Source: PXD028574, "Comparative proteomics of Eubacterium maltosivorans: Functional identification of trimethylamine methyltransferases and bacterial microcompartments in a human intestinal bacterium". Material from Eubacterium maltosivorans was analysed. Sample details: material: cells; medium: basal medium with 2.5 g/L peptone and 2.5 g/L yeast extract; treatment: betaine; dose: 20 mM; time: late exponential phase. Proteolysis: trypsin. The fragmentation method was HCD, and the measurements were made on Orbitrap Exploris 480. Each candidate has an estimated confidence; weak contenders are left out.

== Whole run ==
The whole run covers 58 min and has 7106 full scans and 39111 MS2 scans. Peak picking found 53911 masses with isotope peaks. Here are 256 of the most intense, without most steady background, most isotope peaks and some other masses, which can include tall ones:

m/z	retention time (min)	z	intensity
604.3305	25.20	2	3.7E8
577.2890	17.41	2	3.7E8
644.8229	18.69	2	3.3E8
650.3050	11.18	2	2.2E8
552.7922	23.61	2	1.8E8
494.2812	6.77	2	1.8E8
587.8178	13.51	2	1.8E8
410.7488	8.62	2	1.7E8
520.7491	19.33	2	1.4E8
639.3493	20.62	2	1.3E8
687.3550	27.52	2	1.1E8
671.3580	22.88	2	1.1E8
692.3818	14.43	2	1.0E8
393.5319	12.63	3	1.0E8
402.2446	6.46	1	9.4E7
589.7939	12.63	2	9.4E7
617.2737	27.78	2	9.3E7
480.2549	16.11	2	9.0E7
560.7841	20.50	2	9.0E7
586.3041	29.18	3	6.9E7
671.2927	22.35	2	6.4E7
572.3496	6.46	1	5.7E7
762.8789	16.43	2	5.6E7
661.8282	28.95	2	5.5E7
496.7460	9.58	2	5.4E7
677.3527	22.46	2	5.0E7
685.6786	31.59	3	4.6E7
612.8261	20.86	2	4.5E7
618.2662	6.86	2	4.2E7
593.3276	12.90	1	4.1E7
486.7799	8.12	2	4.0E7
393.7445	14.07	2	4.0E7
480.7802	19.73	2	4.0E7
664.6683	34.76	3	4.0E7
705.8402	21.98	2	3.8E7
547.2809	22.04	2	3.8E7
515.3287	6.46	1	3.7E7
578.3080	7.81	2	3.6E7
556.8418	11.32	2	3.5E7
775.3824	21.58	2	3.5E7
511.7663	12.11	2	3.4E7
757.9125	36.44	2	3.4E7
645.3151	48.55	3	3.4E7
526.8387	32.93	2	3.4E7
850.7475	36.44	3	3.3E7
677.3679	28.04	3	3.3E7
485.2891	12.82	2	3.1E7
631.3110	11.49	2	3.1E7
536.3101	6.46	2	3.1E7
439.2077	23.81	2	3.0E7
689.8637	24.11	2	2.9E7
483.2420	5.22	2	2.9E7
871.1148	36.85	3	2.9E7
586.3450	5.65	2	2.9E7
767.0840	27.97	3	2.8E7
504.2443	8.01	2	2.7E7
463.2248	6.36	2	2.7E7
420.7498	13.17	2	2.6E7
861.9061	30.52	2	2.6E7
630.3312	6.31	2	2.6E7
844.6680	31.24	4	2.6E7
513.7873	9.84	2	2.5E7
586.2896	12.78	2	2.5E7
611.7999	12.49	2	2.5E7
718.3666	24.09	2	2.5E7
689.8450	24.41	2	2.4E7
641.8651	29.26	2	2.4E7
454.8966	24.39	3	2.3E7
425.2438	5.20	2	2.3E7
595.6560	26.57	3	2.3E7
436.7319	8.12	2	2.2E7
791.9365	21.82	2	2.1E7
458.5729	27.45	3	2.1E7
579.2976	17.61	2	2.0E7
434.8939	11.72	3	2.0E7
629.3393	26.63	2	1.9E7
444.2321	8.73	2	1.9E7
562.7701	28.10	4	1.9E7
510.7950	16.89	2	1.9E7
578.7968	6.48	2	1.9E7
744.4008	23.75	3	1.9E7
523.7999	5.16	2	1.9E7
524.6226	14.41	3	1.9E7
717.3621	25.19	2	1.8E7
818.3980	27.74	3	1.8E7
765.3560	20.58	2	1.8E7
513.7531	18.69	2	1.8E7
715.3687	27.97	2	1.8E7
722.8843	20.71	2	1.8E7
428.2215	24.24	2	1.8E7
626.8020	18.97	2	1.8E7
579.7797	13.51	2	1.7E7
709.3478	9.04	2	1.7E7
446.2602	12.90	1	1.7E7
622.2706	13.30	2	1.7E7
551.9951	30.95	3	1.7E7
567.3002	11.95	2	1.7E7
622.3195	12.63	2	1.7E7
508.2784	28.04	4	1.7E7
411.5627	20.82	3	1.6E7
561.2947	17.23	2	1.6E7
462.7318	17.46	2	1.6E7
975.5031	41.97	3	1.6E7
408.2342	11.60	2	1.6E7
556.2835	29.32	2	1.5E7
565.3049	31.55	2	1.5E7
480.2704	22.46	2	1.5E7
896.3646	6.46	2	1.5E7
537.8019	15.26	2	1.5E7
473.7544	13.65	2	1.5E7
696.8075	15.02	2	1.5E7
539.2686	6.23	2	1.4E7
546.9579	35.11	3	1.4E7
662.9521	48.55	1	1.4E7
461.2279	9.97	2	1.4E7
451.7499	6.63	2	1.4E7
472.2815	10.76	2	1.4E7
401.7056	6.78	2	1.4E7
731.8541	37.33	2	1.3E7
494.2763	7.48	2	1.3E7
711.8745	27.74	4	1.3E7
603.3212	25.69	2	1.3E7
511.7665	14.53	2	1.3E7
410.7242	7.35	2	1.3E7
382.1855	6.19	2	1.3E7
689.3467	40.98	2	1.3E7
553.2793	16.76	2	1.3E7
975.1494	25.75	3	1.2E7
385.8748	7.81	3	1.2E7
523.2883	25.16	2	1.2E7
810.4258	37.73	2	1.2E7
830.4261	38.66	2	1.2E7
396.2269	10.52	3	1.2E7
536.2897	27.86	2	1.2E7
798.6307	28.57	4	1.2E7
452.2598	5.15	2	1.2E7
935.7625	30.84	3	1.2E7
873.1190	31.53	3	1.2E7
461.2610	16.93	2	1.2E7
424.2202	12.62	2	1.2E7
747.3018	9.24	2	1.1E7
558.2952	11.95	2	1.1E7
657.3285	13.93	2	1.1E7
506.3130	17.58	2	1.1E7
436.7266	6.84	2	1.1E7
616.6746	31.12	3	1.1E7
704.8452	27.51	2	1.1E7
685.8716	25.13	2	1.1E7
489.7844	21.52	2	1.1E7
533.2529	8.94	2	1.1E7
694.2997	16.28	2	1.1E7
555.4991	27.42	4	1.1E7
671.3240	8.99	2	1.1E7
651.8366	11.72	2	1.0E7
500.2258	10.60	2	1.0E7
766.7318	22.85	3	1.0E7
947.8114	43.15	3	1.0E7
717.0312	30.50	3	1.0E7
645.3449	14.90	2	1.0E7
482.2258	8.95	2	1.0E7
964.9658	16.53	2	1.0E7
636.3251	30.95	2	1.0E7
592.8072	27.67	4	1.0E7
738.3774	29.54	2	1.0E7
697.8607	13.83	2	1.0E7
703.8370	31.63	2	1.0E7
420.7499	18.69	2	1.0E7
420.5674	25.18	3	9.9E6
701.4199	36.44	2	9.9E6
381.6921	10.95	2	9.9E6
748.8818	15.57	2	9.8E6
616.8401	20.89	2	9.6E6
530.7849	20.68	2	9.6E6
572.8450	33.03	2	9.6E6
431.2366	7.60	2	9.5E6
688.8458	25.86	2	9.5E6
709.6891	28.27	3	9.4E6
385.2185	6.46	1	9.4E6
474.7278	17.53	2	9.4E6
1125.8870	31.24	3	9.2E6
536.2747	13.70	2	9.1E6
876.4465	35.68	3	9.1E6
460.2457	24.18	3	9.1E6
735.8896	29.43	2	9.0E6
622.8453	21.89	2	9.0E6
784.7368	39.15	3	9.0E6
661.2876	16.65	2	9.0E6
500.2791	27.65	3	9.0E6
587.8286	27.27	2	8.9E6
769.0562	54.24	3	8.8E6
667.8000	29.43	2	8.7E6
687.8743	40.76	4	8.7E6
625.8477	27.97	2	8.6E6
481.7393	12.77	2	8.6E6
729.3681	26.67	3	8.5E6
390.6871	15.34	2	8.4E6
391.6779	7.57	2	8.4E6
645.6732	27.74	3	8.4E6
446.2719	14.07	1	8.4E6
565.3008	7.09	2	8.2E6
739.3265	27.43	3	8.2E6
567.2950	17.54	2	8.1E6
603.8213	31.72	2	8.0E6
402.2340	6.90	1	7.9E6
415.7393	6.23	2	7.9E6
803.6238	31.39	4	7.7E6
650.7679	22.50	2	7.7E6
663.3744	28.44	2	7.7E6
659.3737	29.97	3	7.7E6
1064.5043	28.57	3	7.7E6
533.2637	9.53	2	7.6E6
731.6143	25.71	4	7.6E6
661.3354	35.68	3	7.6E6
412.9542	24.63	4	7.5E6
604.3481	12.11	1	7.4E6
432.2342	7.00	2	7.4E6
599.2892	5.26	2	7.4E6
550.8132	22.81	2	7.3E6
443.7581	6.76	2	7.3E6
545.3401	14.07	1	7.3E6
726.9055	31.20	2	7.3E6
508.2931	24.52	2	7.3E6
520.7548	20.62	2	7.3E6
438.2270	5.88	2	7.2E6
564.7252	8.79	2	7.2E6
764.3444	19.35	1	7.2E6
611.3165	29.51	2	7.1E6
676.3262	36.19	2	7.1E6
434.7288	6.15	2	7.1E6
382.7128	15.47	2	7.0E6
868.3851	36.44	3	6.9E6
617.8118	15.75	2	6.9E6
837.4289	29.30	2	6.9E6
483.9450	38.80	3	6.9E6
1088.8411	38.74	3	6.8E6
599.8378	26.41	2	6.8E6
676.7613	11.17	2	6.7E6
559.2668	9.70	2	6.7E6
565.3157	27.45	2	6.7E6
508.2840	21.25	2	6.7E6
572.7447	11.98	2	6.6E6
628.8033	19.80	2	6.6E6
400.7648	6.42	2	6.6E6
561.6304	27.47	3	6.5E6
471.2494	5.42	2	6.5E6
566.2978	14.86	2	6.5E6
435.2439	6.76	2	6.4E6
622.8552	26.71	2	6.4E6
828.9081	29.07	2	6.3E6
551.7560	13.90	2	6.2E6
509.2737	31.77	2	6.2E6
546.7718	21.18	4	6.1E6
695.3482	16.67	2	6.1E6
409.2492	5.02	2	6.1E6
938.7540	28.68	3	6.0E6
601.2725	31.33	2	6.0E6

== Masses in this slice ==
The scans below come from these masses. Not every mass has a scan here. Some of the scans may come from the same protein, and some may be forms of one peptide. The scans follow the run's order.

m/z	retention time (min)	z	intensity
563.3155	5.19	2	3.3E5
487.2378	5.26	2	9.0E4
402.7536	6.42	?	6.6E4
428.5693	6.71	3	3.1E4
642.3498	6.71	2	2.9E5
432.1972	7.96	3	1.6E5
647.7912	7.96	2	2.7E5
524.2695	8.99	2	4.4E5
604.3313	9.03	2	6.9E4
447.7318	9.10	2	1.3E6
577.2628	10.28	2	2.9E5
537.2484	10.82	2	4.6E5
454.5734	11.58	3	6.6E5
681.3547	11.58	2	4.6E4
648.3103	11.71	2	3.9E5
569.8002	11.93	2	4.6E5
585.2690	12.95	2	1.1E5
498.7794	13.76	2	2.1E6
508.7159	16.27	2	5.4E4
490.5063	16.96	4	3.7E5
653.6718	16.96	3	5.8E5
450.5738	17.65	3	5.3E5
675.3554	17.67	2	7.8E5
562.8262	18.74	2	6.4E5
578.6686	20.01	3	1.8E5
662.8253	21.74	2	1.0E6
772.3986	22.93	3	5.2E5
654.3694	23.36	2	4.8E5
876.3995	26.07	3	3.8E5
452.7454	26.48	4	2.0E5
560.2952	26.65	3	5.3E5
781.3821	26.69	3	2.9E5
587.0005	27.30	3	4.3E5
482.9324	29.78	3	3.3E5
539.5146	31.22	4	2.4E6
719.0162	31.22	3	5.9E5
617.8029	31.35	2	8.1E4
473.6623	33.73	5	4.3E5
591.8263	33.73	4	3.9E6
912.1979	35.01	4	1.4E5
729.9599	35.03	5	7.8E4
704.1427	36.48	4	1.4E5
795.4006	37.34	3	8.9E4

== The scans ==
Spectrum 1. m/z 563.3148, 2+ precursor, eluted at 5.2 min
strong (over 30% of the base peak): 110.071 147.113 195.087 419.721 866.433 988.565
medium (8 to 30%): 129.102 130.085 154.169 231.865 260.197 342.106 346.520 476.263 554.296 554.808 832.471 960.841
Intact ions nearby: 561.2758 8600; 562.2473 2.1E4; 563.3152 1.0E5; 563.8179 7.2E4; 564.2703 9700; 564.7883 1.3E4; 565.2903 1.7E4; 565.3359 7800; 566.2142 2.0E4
Potential peptides: {"HGVTKDEVLK": "99%"}
From: Chaperone protein ClpB (clpB, A0A4P9C3N4)
Labelled peaks:
110.071 imm. H
129.102 y1-H2O
130.085 y1-NH3
147.113 y1
195.087 b2
260.197 y2
554.808 prec-NH3++
832.471 y7
866.433 b8
988.565 y9

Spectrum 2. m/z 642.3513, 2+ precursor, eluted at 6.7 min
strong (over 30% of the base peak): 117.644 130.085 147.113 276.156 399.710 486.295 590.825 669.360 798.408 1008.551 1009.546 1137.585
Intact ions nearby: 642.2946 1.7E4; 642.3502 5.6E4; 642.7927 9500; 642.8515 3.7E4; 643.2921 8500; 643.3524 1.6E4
Potential peptides: {"RVVGQEEPIEK": "90%"}
From: Chaperone protein ClpB (clpB, A0A4P9C3N4)
Labelled peaks:
130.085 y1-NH3
147.113 y1
276.156 y2
399.710 b7++
486.295 y4
669.360 b6
798.408 b7
1008.551 b9
1137.585 b10

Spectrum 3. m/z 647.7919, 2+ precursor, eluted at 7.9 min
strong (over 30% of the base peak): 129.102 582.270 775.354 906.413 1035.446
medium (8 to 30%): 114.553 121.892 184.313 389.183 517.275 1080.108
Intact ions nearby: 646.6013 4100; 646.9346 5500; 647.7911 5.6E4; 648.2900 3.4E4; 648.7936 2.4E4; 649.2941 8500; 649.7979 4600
Potential peptides: {"MKEMEEAAEAR": "99%"}
From: Chaperone protein ClpB (clpB, A0A4P9C3N4)
Labelled peaks:
389.183 b3
517.275 y5
582.270 y10++
775.354 y7
906.413 y8
1035.446 y9

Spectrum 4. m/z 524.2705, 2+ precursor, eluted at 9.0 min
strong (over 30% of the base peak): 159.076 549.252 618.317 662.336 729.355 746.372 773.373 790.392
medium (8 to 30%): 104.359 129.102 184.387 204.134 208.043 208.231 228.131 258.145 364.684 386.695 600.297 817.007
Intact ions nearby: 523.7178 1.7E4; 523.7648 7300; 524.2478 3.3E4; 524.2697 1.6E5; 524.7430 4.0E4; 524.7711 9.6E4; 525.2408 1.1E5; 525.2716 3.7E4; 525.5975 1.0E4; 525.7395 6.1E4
Potential peptides: {"TGVQITEDGK": "99%"}
From: Large ribosomal subunit protein uL24 (rplX, A0A4P9C847)
Labelled peaks:
129.102 y1-H2O
159.076 b2
204.134 y2
258.145 b3
386.695 y7-H2O++
549.252 y5
662.336 y6
773.373 y7-NH3
790.392 y7

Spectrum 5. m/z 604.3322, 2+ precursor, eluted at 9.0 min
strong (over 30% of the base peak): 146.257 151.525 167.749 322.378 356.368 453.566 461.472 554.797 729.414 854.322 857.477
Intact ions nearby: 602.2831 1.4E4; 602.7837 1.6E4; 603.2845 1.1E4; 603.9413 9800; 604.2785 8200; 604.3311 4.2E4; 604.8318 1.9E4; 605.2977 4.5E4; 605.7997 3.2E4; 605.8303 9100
Potential peptides: {"VNHQIELAQR": "75%"}
From: Chaperone protein ClpB (clpB, A0A4P9C3N4), if the peptide is right
Labelled peaks:
554.797 y9++
729.414 y6
857.477 y7

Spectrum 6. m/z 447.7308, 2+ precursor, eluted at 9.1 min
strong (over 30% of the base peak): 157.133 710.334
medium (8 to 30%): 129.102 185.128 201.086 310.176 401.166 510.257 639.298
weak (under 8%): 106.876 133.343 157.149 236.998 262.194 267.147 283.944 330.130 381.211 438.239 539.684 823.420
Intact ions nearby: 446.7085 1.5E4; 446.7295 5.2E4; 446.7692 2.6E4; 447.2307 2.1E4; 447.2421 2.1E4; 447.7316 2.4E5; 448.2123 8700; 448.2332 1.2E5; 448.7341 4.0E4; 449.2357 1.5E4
Potential peptides: {"ALAEEAYK": "99%"}
From: Aminopeptidase (CPZ25_020155, A0A4P9CCT0)
Labelled peaks:
129.102 y1-H2O
157.133 a2
185.128 b2
201.086 internal AE
310.176 y2
330.130 internal AEE
381.211 y3
401.166 internal AEEA
510.257 y4
639.298 y5
710.334 y6
823.420 y7

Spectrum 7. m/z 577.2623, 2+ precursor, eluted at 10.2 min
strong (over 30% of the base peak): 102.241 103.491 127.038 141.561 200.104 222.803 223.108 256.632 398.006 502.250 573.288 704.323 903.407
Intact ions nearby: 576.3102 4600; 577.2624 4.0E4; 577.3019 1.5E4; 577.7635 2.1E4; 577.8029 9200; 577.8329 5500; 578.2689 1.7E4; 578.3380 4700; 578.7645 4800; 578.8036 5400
Potential peptides: {"SYAQMAPEEK": "90%"}
From: dITP/XTP pyrophosphatase (CPZ25_017590, A0A4P9CD66)
Labelled peaks:
200.104 internal AQ
223.108 a2
502.250 y4
573.288 y5
704.323 y6
903.407 y8

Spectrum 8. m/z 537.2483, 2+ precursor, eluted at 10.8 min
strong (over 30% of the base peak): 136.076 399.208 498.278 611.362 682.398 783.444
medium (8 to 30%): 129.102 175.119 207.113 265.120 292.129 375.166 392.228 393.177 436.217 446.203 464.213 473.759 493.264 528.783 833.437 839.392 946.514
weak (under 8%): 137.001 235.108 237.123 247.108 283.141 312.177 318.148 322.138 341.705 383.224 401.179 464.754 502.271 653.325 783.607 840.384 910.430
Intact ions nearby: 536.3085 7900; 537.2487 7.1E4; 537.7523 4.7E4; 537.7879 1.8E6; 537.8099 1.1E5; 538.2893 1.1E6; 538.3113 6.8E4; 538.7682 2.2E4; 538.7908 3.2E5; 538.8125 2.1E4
Potential peptides: {"YAGEDVTYR": "98%"}
From: dITP/XTP pyrophosphatase (CPZ25_017590, A0A4P9CD66)
Labelled peaks:
136.076 imm. Y
175.119 y1
207.113 a2
235.108 b2
292.129 b3
653.325 y5
839.392 y7
910.430 y8
Likely co-fragmented peptide: AGYTAIVSHR, 2+, precursor 537.79. Ions: y2 312.177, b4 393.177, y3 399.208, b5 464.213, y4 498.278, y5 611.362, y6 682.398, y7 783.444, y8 946.514

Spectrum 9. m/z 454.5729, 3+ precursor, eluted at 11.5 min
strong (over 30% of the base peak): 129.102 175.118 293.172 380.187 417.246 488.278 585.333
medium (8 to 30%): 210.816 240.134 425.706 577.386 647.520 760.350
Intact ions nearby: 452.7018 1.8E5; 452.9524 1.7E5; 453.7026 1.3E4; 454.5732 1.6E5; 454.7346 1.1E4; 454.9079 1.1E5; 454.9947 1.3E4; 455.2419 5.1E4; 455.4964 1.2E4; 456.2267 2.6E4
Potential peptides: {"QYIEKDPALER": "90%"}
From: Chaperone protein ClpB (clpB, A0A4P9C3N4)
Labelled peaks:
175.118 y1
293.172 y5++
380.187 b6-H2O++
417.246 y3
488.278 y4
585.333 y5
760.350 b6-NH3

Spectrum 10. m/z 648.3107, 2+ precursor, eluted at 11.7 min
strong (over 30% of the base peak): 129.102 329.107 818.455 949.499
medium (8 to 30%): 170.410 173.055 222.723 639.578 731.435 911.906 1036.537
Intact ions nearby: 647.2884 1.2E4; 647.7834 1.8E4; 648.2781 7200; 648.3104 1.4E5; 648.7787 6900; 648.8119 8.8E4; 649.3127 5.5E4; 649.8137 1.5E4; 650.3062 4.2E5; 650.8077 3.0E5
Potential peptides: {"DGSSMSVDELKK": "90%"}
From: Aminopeptidase (CPZ25_020155, A0A4P9CCT0)
Labelled peaks:
129.102 y1-H2O
173.055 b2
329.107 b4-H2O
731.435 y6
818.455 y7
949.499 y8
1036.537 y9

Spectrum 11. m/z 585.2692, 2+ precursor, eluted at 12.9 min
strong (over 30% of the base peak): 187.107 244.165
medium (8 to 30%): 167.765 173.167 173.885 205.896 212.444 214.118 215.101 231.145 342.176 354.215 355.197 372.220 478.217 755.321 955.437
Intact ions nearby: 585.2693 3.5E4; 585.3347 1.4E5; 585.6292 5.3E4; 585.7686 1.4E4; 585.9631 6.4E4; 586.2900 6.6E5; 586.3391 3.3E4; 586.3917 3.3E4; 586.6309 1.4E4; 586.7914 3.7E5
Potential peptides: {"DVSINYSDEK": "90%"}
From: Aminopeptidase (CPZ25_020155, A0A4P9CCT0)
Labelled peaks:
187.107 a2
215.101 b2
478.217 y4
755.321 y6
955.437 y8

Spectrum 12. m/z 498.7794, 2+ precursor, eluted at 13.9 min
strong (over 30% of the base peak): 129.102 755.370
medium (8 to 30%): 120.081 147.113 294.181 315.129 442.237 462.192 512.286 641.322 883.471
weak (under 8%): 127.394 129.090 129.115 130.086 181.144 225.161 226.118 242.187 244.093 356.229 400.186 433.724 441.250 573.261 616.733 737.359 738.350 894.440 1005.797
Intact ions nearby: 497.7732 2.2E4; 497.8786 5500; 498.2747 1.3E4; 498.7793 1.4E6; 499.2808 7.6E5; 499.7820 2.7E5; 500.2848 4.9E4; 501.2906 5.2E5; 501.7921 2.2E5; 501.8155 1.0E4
Potential peptides: {"LKNEAFFK": "99%"}
From: Glu/Leu/Phe/Val dehydrogenase (CPZ25_019405, A0A4P9CF56)
Labelled peaks:
120.081 imm. F
129.102 y1-H2O
130.086 y1-NH3
147.113 y1
225.161 b2-NH3
242.187 b2
244.093 internal NE
294.181 y2
315.129 internal NEA
356.229 b3
433.724 y7-NH3++
441.250 y3
442.237 y7++
512.286 y4
737.359 y6-H2O
738.350 y6-NH3
755.370 y6
883.471 y7

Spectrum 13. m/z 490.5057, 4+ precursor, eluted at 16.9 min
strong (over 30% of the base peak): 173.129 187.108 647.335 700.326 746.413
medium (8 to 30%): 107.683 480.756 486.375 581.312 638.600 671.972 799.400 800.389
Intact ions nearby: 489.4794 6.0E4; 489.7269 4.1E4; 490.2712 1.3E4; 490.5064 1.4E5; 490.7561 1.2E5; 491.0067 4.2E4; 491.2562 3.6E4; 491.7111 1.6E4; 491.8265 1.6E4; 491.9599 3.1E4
Potential peptides: {"LREEDGVTVDVVGEEKGK": "90%"}
From: Type 1 glutamine amidotransferase (CPZ25_011030, A0A4P9C8I1)
Labelled peaks:
187.108 y2-NH3
480.756 y9++
647.335 y6
700.326 b6
746.413 y7
799.400 b7

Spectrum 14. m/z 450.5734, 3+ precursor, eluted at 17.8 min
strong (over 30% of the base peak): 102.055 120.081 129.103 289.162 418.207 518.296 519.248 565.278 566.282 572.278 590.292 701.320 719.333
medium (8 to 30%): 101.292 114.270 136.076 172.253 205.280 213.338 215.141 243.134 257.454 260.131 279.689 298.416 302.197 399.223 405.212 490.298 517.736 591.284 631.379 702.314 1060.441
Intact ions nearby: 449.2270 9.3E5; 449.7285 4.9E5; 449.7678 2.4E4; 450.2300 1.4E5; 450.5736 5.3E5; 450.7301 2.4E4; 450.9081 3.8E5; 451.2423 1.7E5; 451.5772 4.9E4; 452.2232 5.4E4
Potential peptides: {"FKEILEATENR": "99%"}
From: Small ribosomal subunit protein uS4 (rpsD, A0A4P9CAH6)
Labelled peaks:
102.055 imm. E
120.081 imm. F
215.141 internal EI-CO
243.134 internal EI
260.131 y4++
289.162 y2
405.212 b3
418.207 y3
518.296 b4
519.248 y4
572.278 y5-H2O
590.292 y5
631.379 b5
701.320 y6-H2O
702.314 y6-NH3
719.333 y6

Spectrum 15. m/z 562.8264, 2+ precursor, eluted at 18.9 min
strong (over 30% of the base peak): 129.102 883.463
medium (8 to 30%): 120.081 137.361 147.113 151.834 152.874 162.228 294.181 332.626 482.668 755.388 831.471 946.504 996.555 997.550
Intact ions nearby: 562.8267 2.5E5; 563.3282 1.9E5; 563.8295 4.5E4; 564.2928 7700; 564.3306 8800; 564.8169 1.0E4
Relative to scan 12, this peptide measures about 128.09 Da heavier. Shared peaks include scan 12's y1, y2 and y7.
Potential peptides: {"KLKNEAFFK": "99%"}
From: Glu/Leu/Phe/Val dehydrogenase (CPZ25_019405, A0A4P9CF56)
Labelled peaks:
120.081 imm. F
129.102 y1-H2O
147.113 y1
294.181 y2
831.471 b7
883.463 y7
996.555 y8

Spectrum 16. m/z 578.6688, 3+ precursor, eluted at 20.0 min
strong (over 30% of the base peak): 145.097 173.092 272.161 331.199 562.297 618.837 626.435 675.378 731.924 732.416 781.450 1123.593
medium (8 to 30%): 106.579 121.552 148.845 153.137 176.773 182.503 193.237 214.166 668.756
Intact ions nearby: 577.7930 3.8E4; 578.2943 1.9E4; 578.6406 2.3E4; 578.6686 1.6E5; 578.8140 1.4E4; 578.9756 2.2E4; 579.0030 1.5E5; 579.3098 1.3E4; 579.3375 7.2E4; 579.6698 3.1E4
Potential peptides: {"TAVIIISDHTRPVPSK": "90%"}
From: Nickel-dependent lactate racemase (larA, A0A4P9CC28)
Labelled peaks:
145.097 a2
173.092 b2
272.161 b3
331.199 y3
562.297 y10++
618.837 y11++
675.378 y12++
731.924 y13++
781.450 y14++
1123.593 y10

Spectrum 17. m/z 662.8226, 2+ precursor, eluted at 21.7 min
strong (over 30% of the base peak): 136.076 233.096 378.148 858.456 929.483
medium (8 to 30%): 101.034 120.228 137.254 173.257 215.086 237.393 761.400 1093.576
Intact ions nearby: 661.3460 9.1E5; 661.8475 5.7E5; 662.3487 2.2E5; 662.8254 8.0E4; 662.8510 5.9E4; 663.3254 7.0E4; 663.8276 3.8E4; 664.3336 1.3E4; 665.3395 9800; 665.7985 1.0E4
Potential peptides: {"MTYAPDLDTAVK": "90%"}
From: Nickel-dependent lactate racemase (larA, A0A4P9CC28)
Labelled peaks:
136.076 imm. Y
215.086 b2-H2O
233.096 b2
378.148 b3-H2O
761.400 y7
858.456 y8
929.483 y9

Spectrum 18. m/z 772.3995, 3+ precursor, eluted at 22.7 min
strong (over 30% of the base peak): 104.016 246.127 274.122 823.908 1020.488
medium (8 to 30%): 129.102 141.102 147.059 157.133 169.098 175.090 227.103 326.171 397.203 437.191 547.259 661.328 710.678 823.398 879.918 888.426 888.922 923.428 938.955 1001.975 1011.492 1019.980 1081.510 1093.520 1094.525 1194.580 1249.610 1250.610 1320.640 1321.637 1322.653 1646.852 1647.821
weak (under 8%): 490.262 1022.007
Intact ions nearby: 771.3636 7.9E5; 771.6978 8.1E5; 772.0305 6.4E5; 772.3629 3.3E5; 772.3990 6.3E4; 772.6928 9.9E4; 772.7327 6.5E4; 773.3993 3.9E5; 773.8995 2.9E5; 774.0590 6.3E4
Potential peptides: no confident match

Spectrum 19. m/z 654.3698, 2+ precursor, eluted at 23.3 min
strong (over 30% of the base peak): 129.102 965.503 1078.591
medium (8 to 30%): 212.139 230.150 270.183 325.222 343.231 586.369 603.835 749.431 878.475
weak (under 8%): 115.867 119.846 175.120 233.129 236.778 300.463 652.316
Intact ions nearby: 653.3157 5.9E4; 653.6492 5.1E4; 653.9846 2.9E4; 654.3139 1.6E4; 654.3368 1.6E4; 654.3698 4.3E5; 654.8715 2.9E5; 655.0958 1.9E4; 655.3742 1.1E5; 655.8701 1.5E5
Potential peptides: {"TKLSEYGLQLR": "99%"}
From: Small ribosomal subunit protein uS4 (rpsD, A0A4P9CAH6)
Labelled peaks:
175.120 y1
212.139 b2-H2O
230.150 b2
325.222 b3-H2O
343.231 b3
586.369 y5
749.431 y6
878.475 y7
965.503 y8
1078.591 y9

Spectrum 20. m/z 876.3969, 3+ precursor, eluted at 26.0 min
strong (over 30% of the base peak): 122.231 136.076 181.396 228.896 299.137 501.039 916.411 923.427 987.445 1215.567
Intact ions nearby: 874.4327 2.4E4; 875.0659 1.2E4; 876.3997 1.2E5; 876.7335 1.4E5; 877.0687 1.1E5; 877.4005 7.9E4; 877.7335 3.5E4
Potential peptides: {"YYTAEDVNINTQDIAYM[+15.9949]QETTK": "60%"}
From: Glu/Leu/Phe/Val dehydrogenase (CPZ25_019405, A0A4P9CF56), if the peptide is right
Labelled peaks:
136.076 imm. Y
299.137 a2
916.411 y7
987.445 y8
1215.567 y10

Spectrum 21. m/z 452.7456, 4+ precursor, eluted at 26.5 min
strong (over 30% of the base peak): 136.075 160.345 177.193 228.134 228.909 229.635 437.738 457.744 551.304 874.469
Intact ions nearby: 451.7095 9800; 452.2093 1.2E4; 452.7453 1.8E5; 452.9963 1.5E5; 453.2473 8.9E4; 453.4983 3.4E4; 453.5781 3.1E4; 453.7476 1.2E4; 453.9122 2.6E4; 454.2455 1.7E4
Potential peptides: unidentified

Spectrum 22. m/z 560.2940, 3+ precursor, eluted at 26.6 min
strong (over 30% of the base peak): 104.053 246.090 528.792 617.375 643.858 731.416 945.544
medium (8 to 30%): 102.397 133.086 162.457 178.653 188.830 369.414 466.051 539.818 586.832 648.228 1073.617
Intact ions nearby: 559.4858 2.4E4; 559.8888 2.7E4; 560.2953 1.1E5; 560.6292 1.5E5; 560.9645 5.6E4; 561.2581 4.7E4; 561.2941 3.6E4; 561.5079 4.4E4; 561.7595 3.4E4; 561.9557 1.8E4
Potential peptides: {"MNFNVQTLNNISKR": "99%"}
From: D-3-phosphoglycerate dehydrogenase (CPZ25_016590, A0A4P9CDB3)
Labelled peaks:
104.053 imm. M
246.090 b2
528.792 y9-NH3++
586.832 y10++
617.375 y5
643.858 y11++
731.416 y6
945.544 y8
1073.617 y9

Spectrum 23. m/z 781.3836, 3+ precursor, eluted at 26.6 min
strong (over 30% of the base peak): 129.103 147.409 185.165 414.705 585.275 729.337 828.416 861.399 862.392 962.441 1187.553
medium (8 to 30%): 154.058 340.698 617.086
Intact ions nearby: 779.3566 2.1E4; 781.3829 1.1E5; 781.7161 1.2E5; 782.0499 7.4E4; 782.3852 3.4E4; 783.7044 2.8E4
Potential peptides: {"IVGGCANNVLVDPQTGEELEER": "60%"}
From: Glu/Leu/Phe/Val dehydrogenase (CPZ25_019405, A0A4P9CF56), if the peptide is right
Labelled peaks:
185.165 a2
585.275 y10-H2O++
729.337 b8
828.416 b9
861.399 y7
962.441 y8
1187.553 y10

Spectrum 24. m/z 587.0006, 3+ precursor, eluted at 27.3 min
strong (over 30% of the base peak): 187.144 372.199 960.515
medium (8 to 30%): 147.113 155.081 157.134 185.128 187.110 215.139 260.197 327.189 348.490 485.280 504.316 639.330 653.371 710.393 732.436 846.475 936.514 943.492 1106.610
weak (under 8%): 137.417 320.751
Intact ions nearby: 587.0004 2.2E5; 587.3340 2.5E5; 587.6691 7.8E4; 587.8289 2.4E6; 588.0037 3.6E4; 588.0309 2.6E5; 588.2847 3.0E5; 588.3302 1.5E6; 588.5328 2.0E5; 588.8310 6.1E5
Potential peptides: {"AIIAIHDTTLGPALGGT[-18.0106]R": "35%"}
From: Glu/Leu/Phe/Val dehydrogenase (CPZ25_019405, A0A4P9CF56), if the peptide is right
Labelled peaks:
157.134 a2
185.128 b2
327.189 y7++
372.199 y4
485.280 y5
639.330 y13++
653.371 y7
710.393 y8
936.514 b9
1106.610 b11

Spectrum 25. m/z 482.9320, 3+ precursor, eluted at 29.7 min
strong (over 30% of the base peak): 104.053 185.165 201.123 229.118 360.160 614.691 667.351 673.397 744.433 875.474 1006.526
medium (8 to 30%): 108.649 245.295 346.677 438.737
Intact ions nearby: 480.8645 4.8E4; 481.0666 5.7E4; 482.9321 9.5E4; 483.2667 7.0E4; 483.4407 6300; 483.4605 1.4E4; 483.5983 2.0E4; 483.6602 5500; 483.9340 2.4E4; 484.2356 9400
Potential peptides: {"IVDLMMAELQKR": "90%"}
From: Chaperone protein ClpB (clpB, A0A4P9C3N4)
Labelled peaks:
104.053 imm. M
185.165 a2
201.123 internal DL-CO
229.118 internal DL
360.160 internal DLM
667.351 y11++
673.397 y5
744.433 y6
875.474 y7

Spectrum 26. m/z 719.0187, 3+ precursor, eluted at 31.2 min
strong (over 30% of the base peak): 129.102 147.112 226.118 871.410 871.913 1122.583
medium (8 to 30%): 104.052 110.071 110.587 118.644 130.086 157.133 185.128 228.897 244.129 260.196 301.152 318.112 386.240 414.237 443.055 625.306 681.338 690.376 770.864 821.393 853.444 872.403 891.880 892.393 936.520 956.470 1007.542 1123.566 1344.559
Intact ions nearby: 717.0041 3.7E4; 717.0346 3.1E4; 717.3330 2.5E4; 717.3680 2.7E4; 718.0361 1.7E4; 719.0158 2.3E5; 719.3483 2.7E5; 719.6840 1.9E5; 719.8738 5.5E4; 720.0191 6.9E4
Potential peptides: {"DKGITTYEAADHYAMDIIK": "90%"}
From: Glu/Leu/Phe/Val dehydrogenase (CPZ25_019405, A0A4P9CF56)
Labelled peaks:
104.052 imm. M
110.071 imm. H
129.102 y1-H2O
130.086 y1-NH3
147.112 y1
226.118 b2-H2O
244.129 b2
260.196 y2
301.152 b3
318.112 internal AMD
386.240 a4
414.237 b4
690.376 y6
853.444 y7
871.410 y15++
871.913 y15++ isotope
891.880 b16++
956.470 y17++

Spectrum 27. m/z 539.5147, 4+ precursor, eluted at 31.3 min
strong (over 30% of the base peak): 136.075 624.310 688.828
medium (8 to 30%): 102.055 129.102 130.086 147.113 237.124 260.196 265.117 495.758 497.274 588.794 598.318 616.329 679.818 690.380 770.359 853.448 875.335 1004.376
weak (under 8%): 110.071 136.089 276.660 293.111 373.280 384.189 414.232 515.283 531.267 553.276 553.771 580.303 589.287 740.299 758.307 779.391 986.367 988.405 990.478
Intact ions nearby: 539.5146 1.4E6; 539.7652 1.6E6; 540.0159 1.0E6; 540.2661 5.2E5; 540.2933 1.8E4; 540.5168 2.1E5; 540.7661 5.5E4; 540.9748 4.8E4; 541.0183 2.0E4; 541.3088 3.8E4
The same neutral mass as scan 26, in a different charge state and at about the same time. The peaks in common include that scan's b4, y1, y2, y6 and y7.
Potential peptides: {"DKGITTYEAADHYAMDIIK": "99%"}
From: Glu/Leu/Phe/Val dehydrogenase (CPZ25_019405, A0A4P9CF56)
Labelled peaks:
102.055 imm. E
110.071 imm. H
129.102 y1-H2O
130.086 y1-NH3
136.075 imm. Y
147.113 y1
237.124 internal TY-CO
260.196 y2
265.117 internal TY
293.111 internal YE
373.280 y3
414.232 b4
495.758 y8++
497.274 b5-H2O
515.283 b5
553.276 y9++
588.794 y10++
598.318 b6-H2O
616.329 b6
624.310 y11++
679.818 y12-H2O++
688.828 y12++
690.380 y6
770.359 y13++
779.391 b7
853.448 y7

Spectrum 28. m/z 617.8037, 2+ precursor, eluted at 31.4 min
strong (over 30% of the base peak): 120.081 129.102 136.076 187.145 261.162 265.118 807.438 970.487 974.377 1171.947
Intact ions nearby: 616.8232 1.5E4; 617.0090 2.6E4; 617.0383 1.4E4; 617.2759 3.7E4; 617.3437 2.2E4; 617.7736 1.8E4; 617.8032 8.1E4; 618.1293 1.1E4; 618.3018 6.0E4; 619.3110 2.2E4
Potential peptides: {"YTYADLDVFK": "60%"}
From: Aminopeptidase (CPZ25_020155, A0A4P9CCT0), if the peptide is right
Labelled peaks:
120.081 imm. F
129.102 y1-H2O
136.076 imm. Y
265.118 b2
807.438 y7
970.487 y8

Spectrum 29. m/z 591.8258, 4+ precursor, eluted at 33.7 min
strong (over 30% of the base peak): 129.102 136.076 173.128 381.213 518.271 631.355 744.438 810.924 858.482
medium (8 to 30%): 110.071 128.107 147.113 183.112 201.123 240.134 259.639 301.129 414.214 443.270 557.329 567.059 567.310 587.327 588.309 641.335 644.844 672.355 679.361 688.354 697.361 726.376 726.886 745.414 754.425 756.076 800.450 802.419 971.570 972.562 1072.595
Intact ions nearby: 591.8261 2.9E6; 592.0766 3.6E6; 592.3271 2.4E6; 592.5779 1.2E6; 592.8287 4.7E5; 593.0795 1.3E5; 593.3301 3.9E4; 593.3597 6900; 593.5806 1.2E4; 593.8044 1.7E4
Potential peptides: {"VTEKVDKIYDTTLNIIHYAK": "99%"}
From: Glu/Leu/Phe/Val dehydrogenase (CPZ25_019405, A0A4P9CF56)
Labelled peaks:
110.071 imm. H
129.102 y1-H2O
136.076 imm. Y
147.113 y1
173.128 a2
183.112 b2-H2O
201.123 b2
259.639 y4++
301.129 internal HY
381.213 y3
414.214 internal IHY
518.271 y4
557.329 b5
567.059 y19++++
567.310 y19++++ isotope
631.355 y5
644.844 y11++
672.355 b6
688.354 b12-H2O++
697.361 b12++
726.376 y12++
744.438 y6
800.450 b7
802.419 b14-NH3++
810.924 b14++
858.482 y7
971.570 y8

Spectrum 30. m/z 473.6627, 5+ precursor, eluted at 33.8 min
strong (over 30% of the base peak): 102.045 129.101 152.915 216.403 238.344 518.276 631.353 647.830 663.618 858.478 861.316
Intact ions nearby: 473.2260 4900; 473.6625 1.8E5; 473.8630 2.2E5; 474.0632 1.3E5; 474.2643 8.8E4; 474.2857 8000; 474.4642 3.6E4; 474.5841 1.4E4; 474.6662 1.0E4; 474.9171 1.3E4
The same neutral mass as scan 29, in a different charge state and at about the same time. The peaks in common include that scan's y4, y5 and y7.
Potential peptides: {"VTEKVDKIYDTTLNIIHYAK": "60%"}
From: Glu/Leu/Phe/Val dehydrogenase (CPZ25_019405, A0A4P9CF56), if the peptide is right
Labelled peaks:
129.101 y1-H2O
518.276 y4
631.353 y5
858.478 y7

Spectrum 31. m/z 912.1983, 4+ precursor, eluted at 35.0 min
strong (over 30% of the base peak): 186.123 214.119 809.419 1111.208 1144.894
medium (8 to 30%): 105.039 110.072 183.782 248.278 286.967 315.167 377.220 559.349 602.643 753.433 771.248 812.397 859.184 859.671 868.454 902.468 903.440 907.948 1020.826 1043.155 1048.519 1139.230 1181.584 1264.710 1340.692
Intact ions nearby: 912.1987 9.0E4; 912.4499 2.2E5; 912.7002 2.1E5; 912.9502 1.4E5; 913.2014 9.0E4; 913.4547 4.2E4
Potential peptides: {"NVTSTPGIRDDMENAGAIWHDTPSIVDGHIISAR": "90%"}
From: Type 1 glutamine amidotransferase (CPZ25_011030, A0A4P9C8I1)
Labelled peaks:
110.072 imm. H
186.123 a2
214.119 b2
315.167 b3
377.220 y7++
559.349 y5
753.433 y7
809.419 y15++
868.454 y8
902.468 y16++
907.948 prec-NH3++++
1048.519 y29+++
1111.208 y31+++
1144.894 y32+++
1264.710 y12

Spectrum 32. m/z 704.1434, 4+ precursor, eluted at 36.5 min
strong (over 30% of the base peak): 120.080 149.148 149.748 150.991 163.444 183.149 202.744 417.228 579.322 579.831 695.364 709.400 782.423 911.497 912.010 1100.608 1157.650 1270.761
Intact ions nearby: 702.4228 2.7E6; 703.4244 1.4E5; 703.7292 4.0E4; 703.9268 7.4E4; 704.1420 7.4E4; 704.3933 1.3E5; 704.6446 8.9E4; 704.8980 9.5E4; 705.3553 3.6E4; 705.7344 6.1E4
Potential peptides: {"AGIKNPNSPIGSFLFLGPTGVGKTELAK": "60%"}
From: Chaperone protein ClpB (clpB, A0A4P9C3N4), if the peptide is right
Labelled peaks:
120.080 imm. F
579.322 y12++
709.400 y14++
782.423 b8
911.497 y18++
1100.608 y11
1157.650 y12
1270.761 y13

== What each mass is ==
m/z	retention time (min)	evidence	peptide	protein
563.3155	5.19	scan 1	HGVTKDEVLK	clpB
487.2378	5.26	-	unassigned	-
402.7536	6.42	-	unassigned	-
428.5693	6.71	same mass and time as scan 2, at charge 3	RVVGQEEPIEK	clpB
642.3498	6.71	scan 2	RVVGQEEPIEK	clpB
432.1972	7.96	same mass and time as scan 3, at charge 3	MKEMEEAAEAR	clpB
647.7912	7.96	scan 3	MKEMEEAAEAR	clpB
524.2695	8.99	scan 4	TGVQITEDGK	rplX
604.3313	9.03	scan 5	VNHQIELAQR (uncertain)	clpB, if the peptide is right
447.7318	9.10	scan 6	ALAEEAYK	Aminopeptidase (A0A4P9CCT0)
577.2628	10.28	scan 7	SYAQMAPEEK	dITP/XTP pyrophosphatase (A0A4P9CD66)
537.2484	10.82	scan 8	YAGEDVTYR	dITP/XTP pyrophosphatase (A0A4P9CD66)
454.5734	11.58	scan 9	QYIEKDPALER	clpB
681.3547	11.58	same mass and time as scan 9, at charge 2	QYIEKDPALER	clpB
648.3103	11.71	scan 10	DGSSMSVDELKK	Aminopeptidase (A0A4P9CCT0)
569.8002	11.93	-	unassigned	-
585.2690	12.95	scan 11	DVSINYSDEK	Aminopeptidase (A0A4P9CCT0)
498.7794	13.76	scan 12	LKNEAFFK	Glu/Leu/Phe/Val dehydrogenase (A0A4P9CF56)
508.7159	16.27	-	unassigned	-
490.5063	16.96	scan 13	LREEDGVTVDVVGEEKGK	Type 1 glutamine amidotransferase (A0A4P9C8I1)
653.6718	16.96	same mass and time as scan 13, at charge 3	LREEDGVTVDVVGEEKGK	Type 1 glutamine amidotransferase (A0A4P9C8I1)
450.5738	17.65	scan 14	FKEILEATENR	rpsD
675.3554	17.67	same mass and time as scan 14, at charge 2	FKEILEATENR	rpsD
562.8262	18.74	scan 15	KLKNEAFFK	Glu/Leu/Phe/Val dehydrogenase (A0A4P9CF56)
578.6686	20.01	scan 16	TAVIIISDHTRPVPSK	larA
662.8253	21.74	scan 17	MTYAPDLDTAVK	larA
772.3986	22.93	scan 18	unassigned	-
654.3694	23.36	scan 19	TKLSEYGLQLR	rpsD
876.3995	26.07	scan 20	YYTAEDVNINTQDIAYM[+15.9949]QETTK (uncertain)	Glu/Leu/Phe/Val dehydrogenase (A0A4P9CF56), if the peptide is right
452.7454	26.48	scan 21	unassigned	-
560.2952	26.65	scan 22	MNFNVQTLNNISKR	D-3-phosphoglycerate dehydrogenase (A0A4P9CDB3)
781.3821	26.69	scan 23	IVGGCANNVLVDPQTGEELEER (uncertain)	Glu/Leu/Phe/Val dehydrogenase (A0A4P9CF56), if the peptide is right
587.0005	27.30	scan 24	AIIAIHDTTLGPALGGT[-18.0106]R (only a guess)	Glu/Leu/Phe/Val dehydrogenase (A0A4P9CF56), if the peptide is right
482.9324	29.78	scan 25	IVDLMMAELQKR	clpB
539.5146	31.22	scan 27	DKGITTYEAADHYAMDIIK	Glu/Leu/Phe/Val dehydrogenase (A0A4P9CF56)
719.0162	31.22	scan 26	DKGITTYEAADHYAMDIIK	Glu/Leu/Phe/Val dehydrogenase (A0A4P9CF56)
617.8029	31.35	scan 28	YTYADLDVFK (uncertain)	Aminopeptidase (A0A4P9CCT0), if the peptide is right
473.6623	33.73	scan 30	VTEKVDKIYDTTLNIIHYAK (uncertain)	Glu/Leu/Phe/Val dehydrogenase (A0A4P9CF56), if the peptide is right
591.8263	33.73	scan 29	VTEKVDKIYDTTLNIIHYAK	Glu/Leu/Phe/Val dehydrogenase (A0A4P9CF56)
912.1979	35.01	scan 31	NVTSTPGIRDDMENAGAIWHDTPSIVDGHIISAR	Type 1 glutamine amidotransferase (A0A4P9C8I1)
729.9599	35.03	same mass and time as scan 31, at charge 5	NVTSTPGIRDDMENAGAIWHDTPSIVDGHIISAR	Type 1 glutamine amidotransferase (A0A4P9C8I1)
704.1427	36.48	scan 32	AGIKNPNSPIGSFLFLGPTGVGKTELAK (uncertain)	clpB, if the peptide is right
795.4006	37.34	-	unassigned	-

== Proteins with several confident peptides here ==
- Scans 1, 2, 3, 9 and 25: 5 peptides of Chaperone protein ClpB (clpB, A0A4P9C3N4). These scans cover residues 134-143, 326-336, 518-528, 577-587 and 784-795 of its 867 residues. Scans 5 and 32 may belong here too.
- Scans 6, 10 and 11: 3 peptides of Aminopeptidase (CPZ25_020155, A0A4P9CCT0). These scans cover residues 40-47, 52-61 and 357-368 of its 409 residues. Scan 28 may belong here too.
- Scans 7 and 8: 2 peptides of dITP/XTP pyrophosphatase (CPZ25_017590, A0A4P9CD66). These scans cover residues 91-99 and 169-178 of its 199 residues.
- Scans 12, 15, 26, 27 and 29: 4 peptides of Glu/Leu/Phe/Val dehydrogenase (CPZ25_019405, A0A4P9CF56). These scans cover residues 89-97 and 305-343 of its 347 residues. Scans 20, 23, 24 and 30 may belong here too.
- Scans 13 and 31: 2 peptides of Type 1 glutamine amidotransferase (CPZ25_011030, A0A4P9C8I1). These scans cover residues 25-42 and 120-153 of its 171 residues.
- Scans 14 and 19: 2 peptides of Small ribosomal subunit protein uS4 (rpsD, A0A4P9CAH6). These scans cover residues 49-59 and 158-168 of its 209 residues.
- Scans 16 and 17: 2 peptides of Nickel-dependent lactate racemase (larA, A0A4P9CC28). These scans cover residues 64-79 and 388-399 of its 424 residues.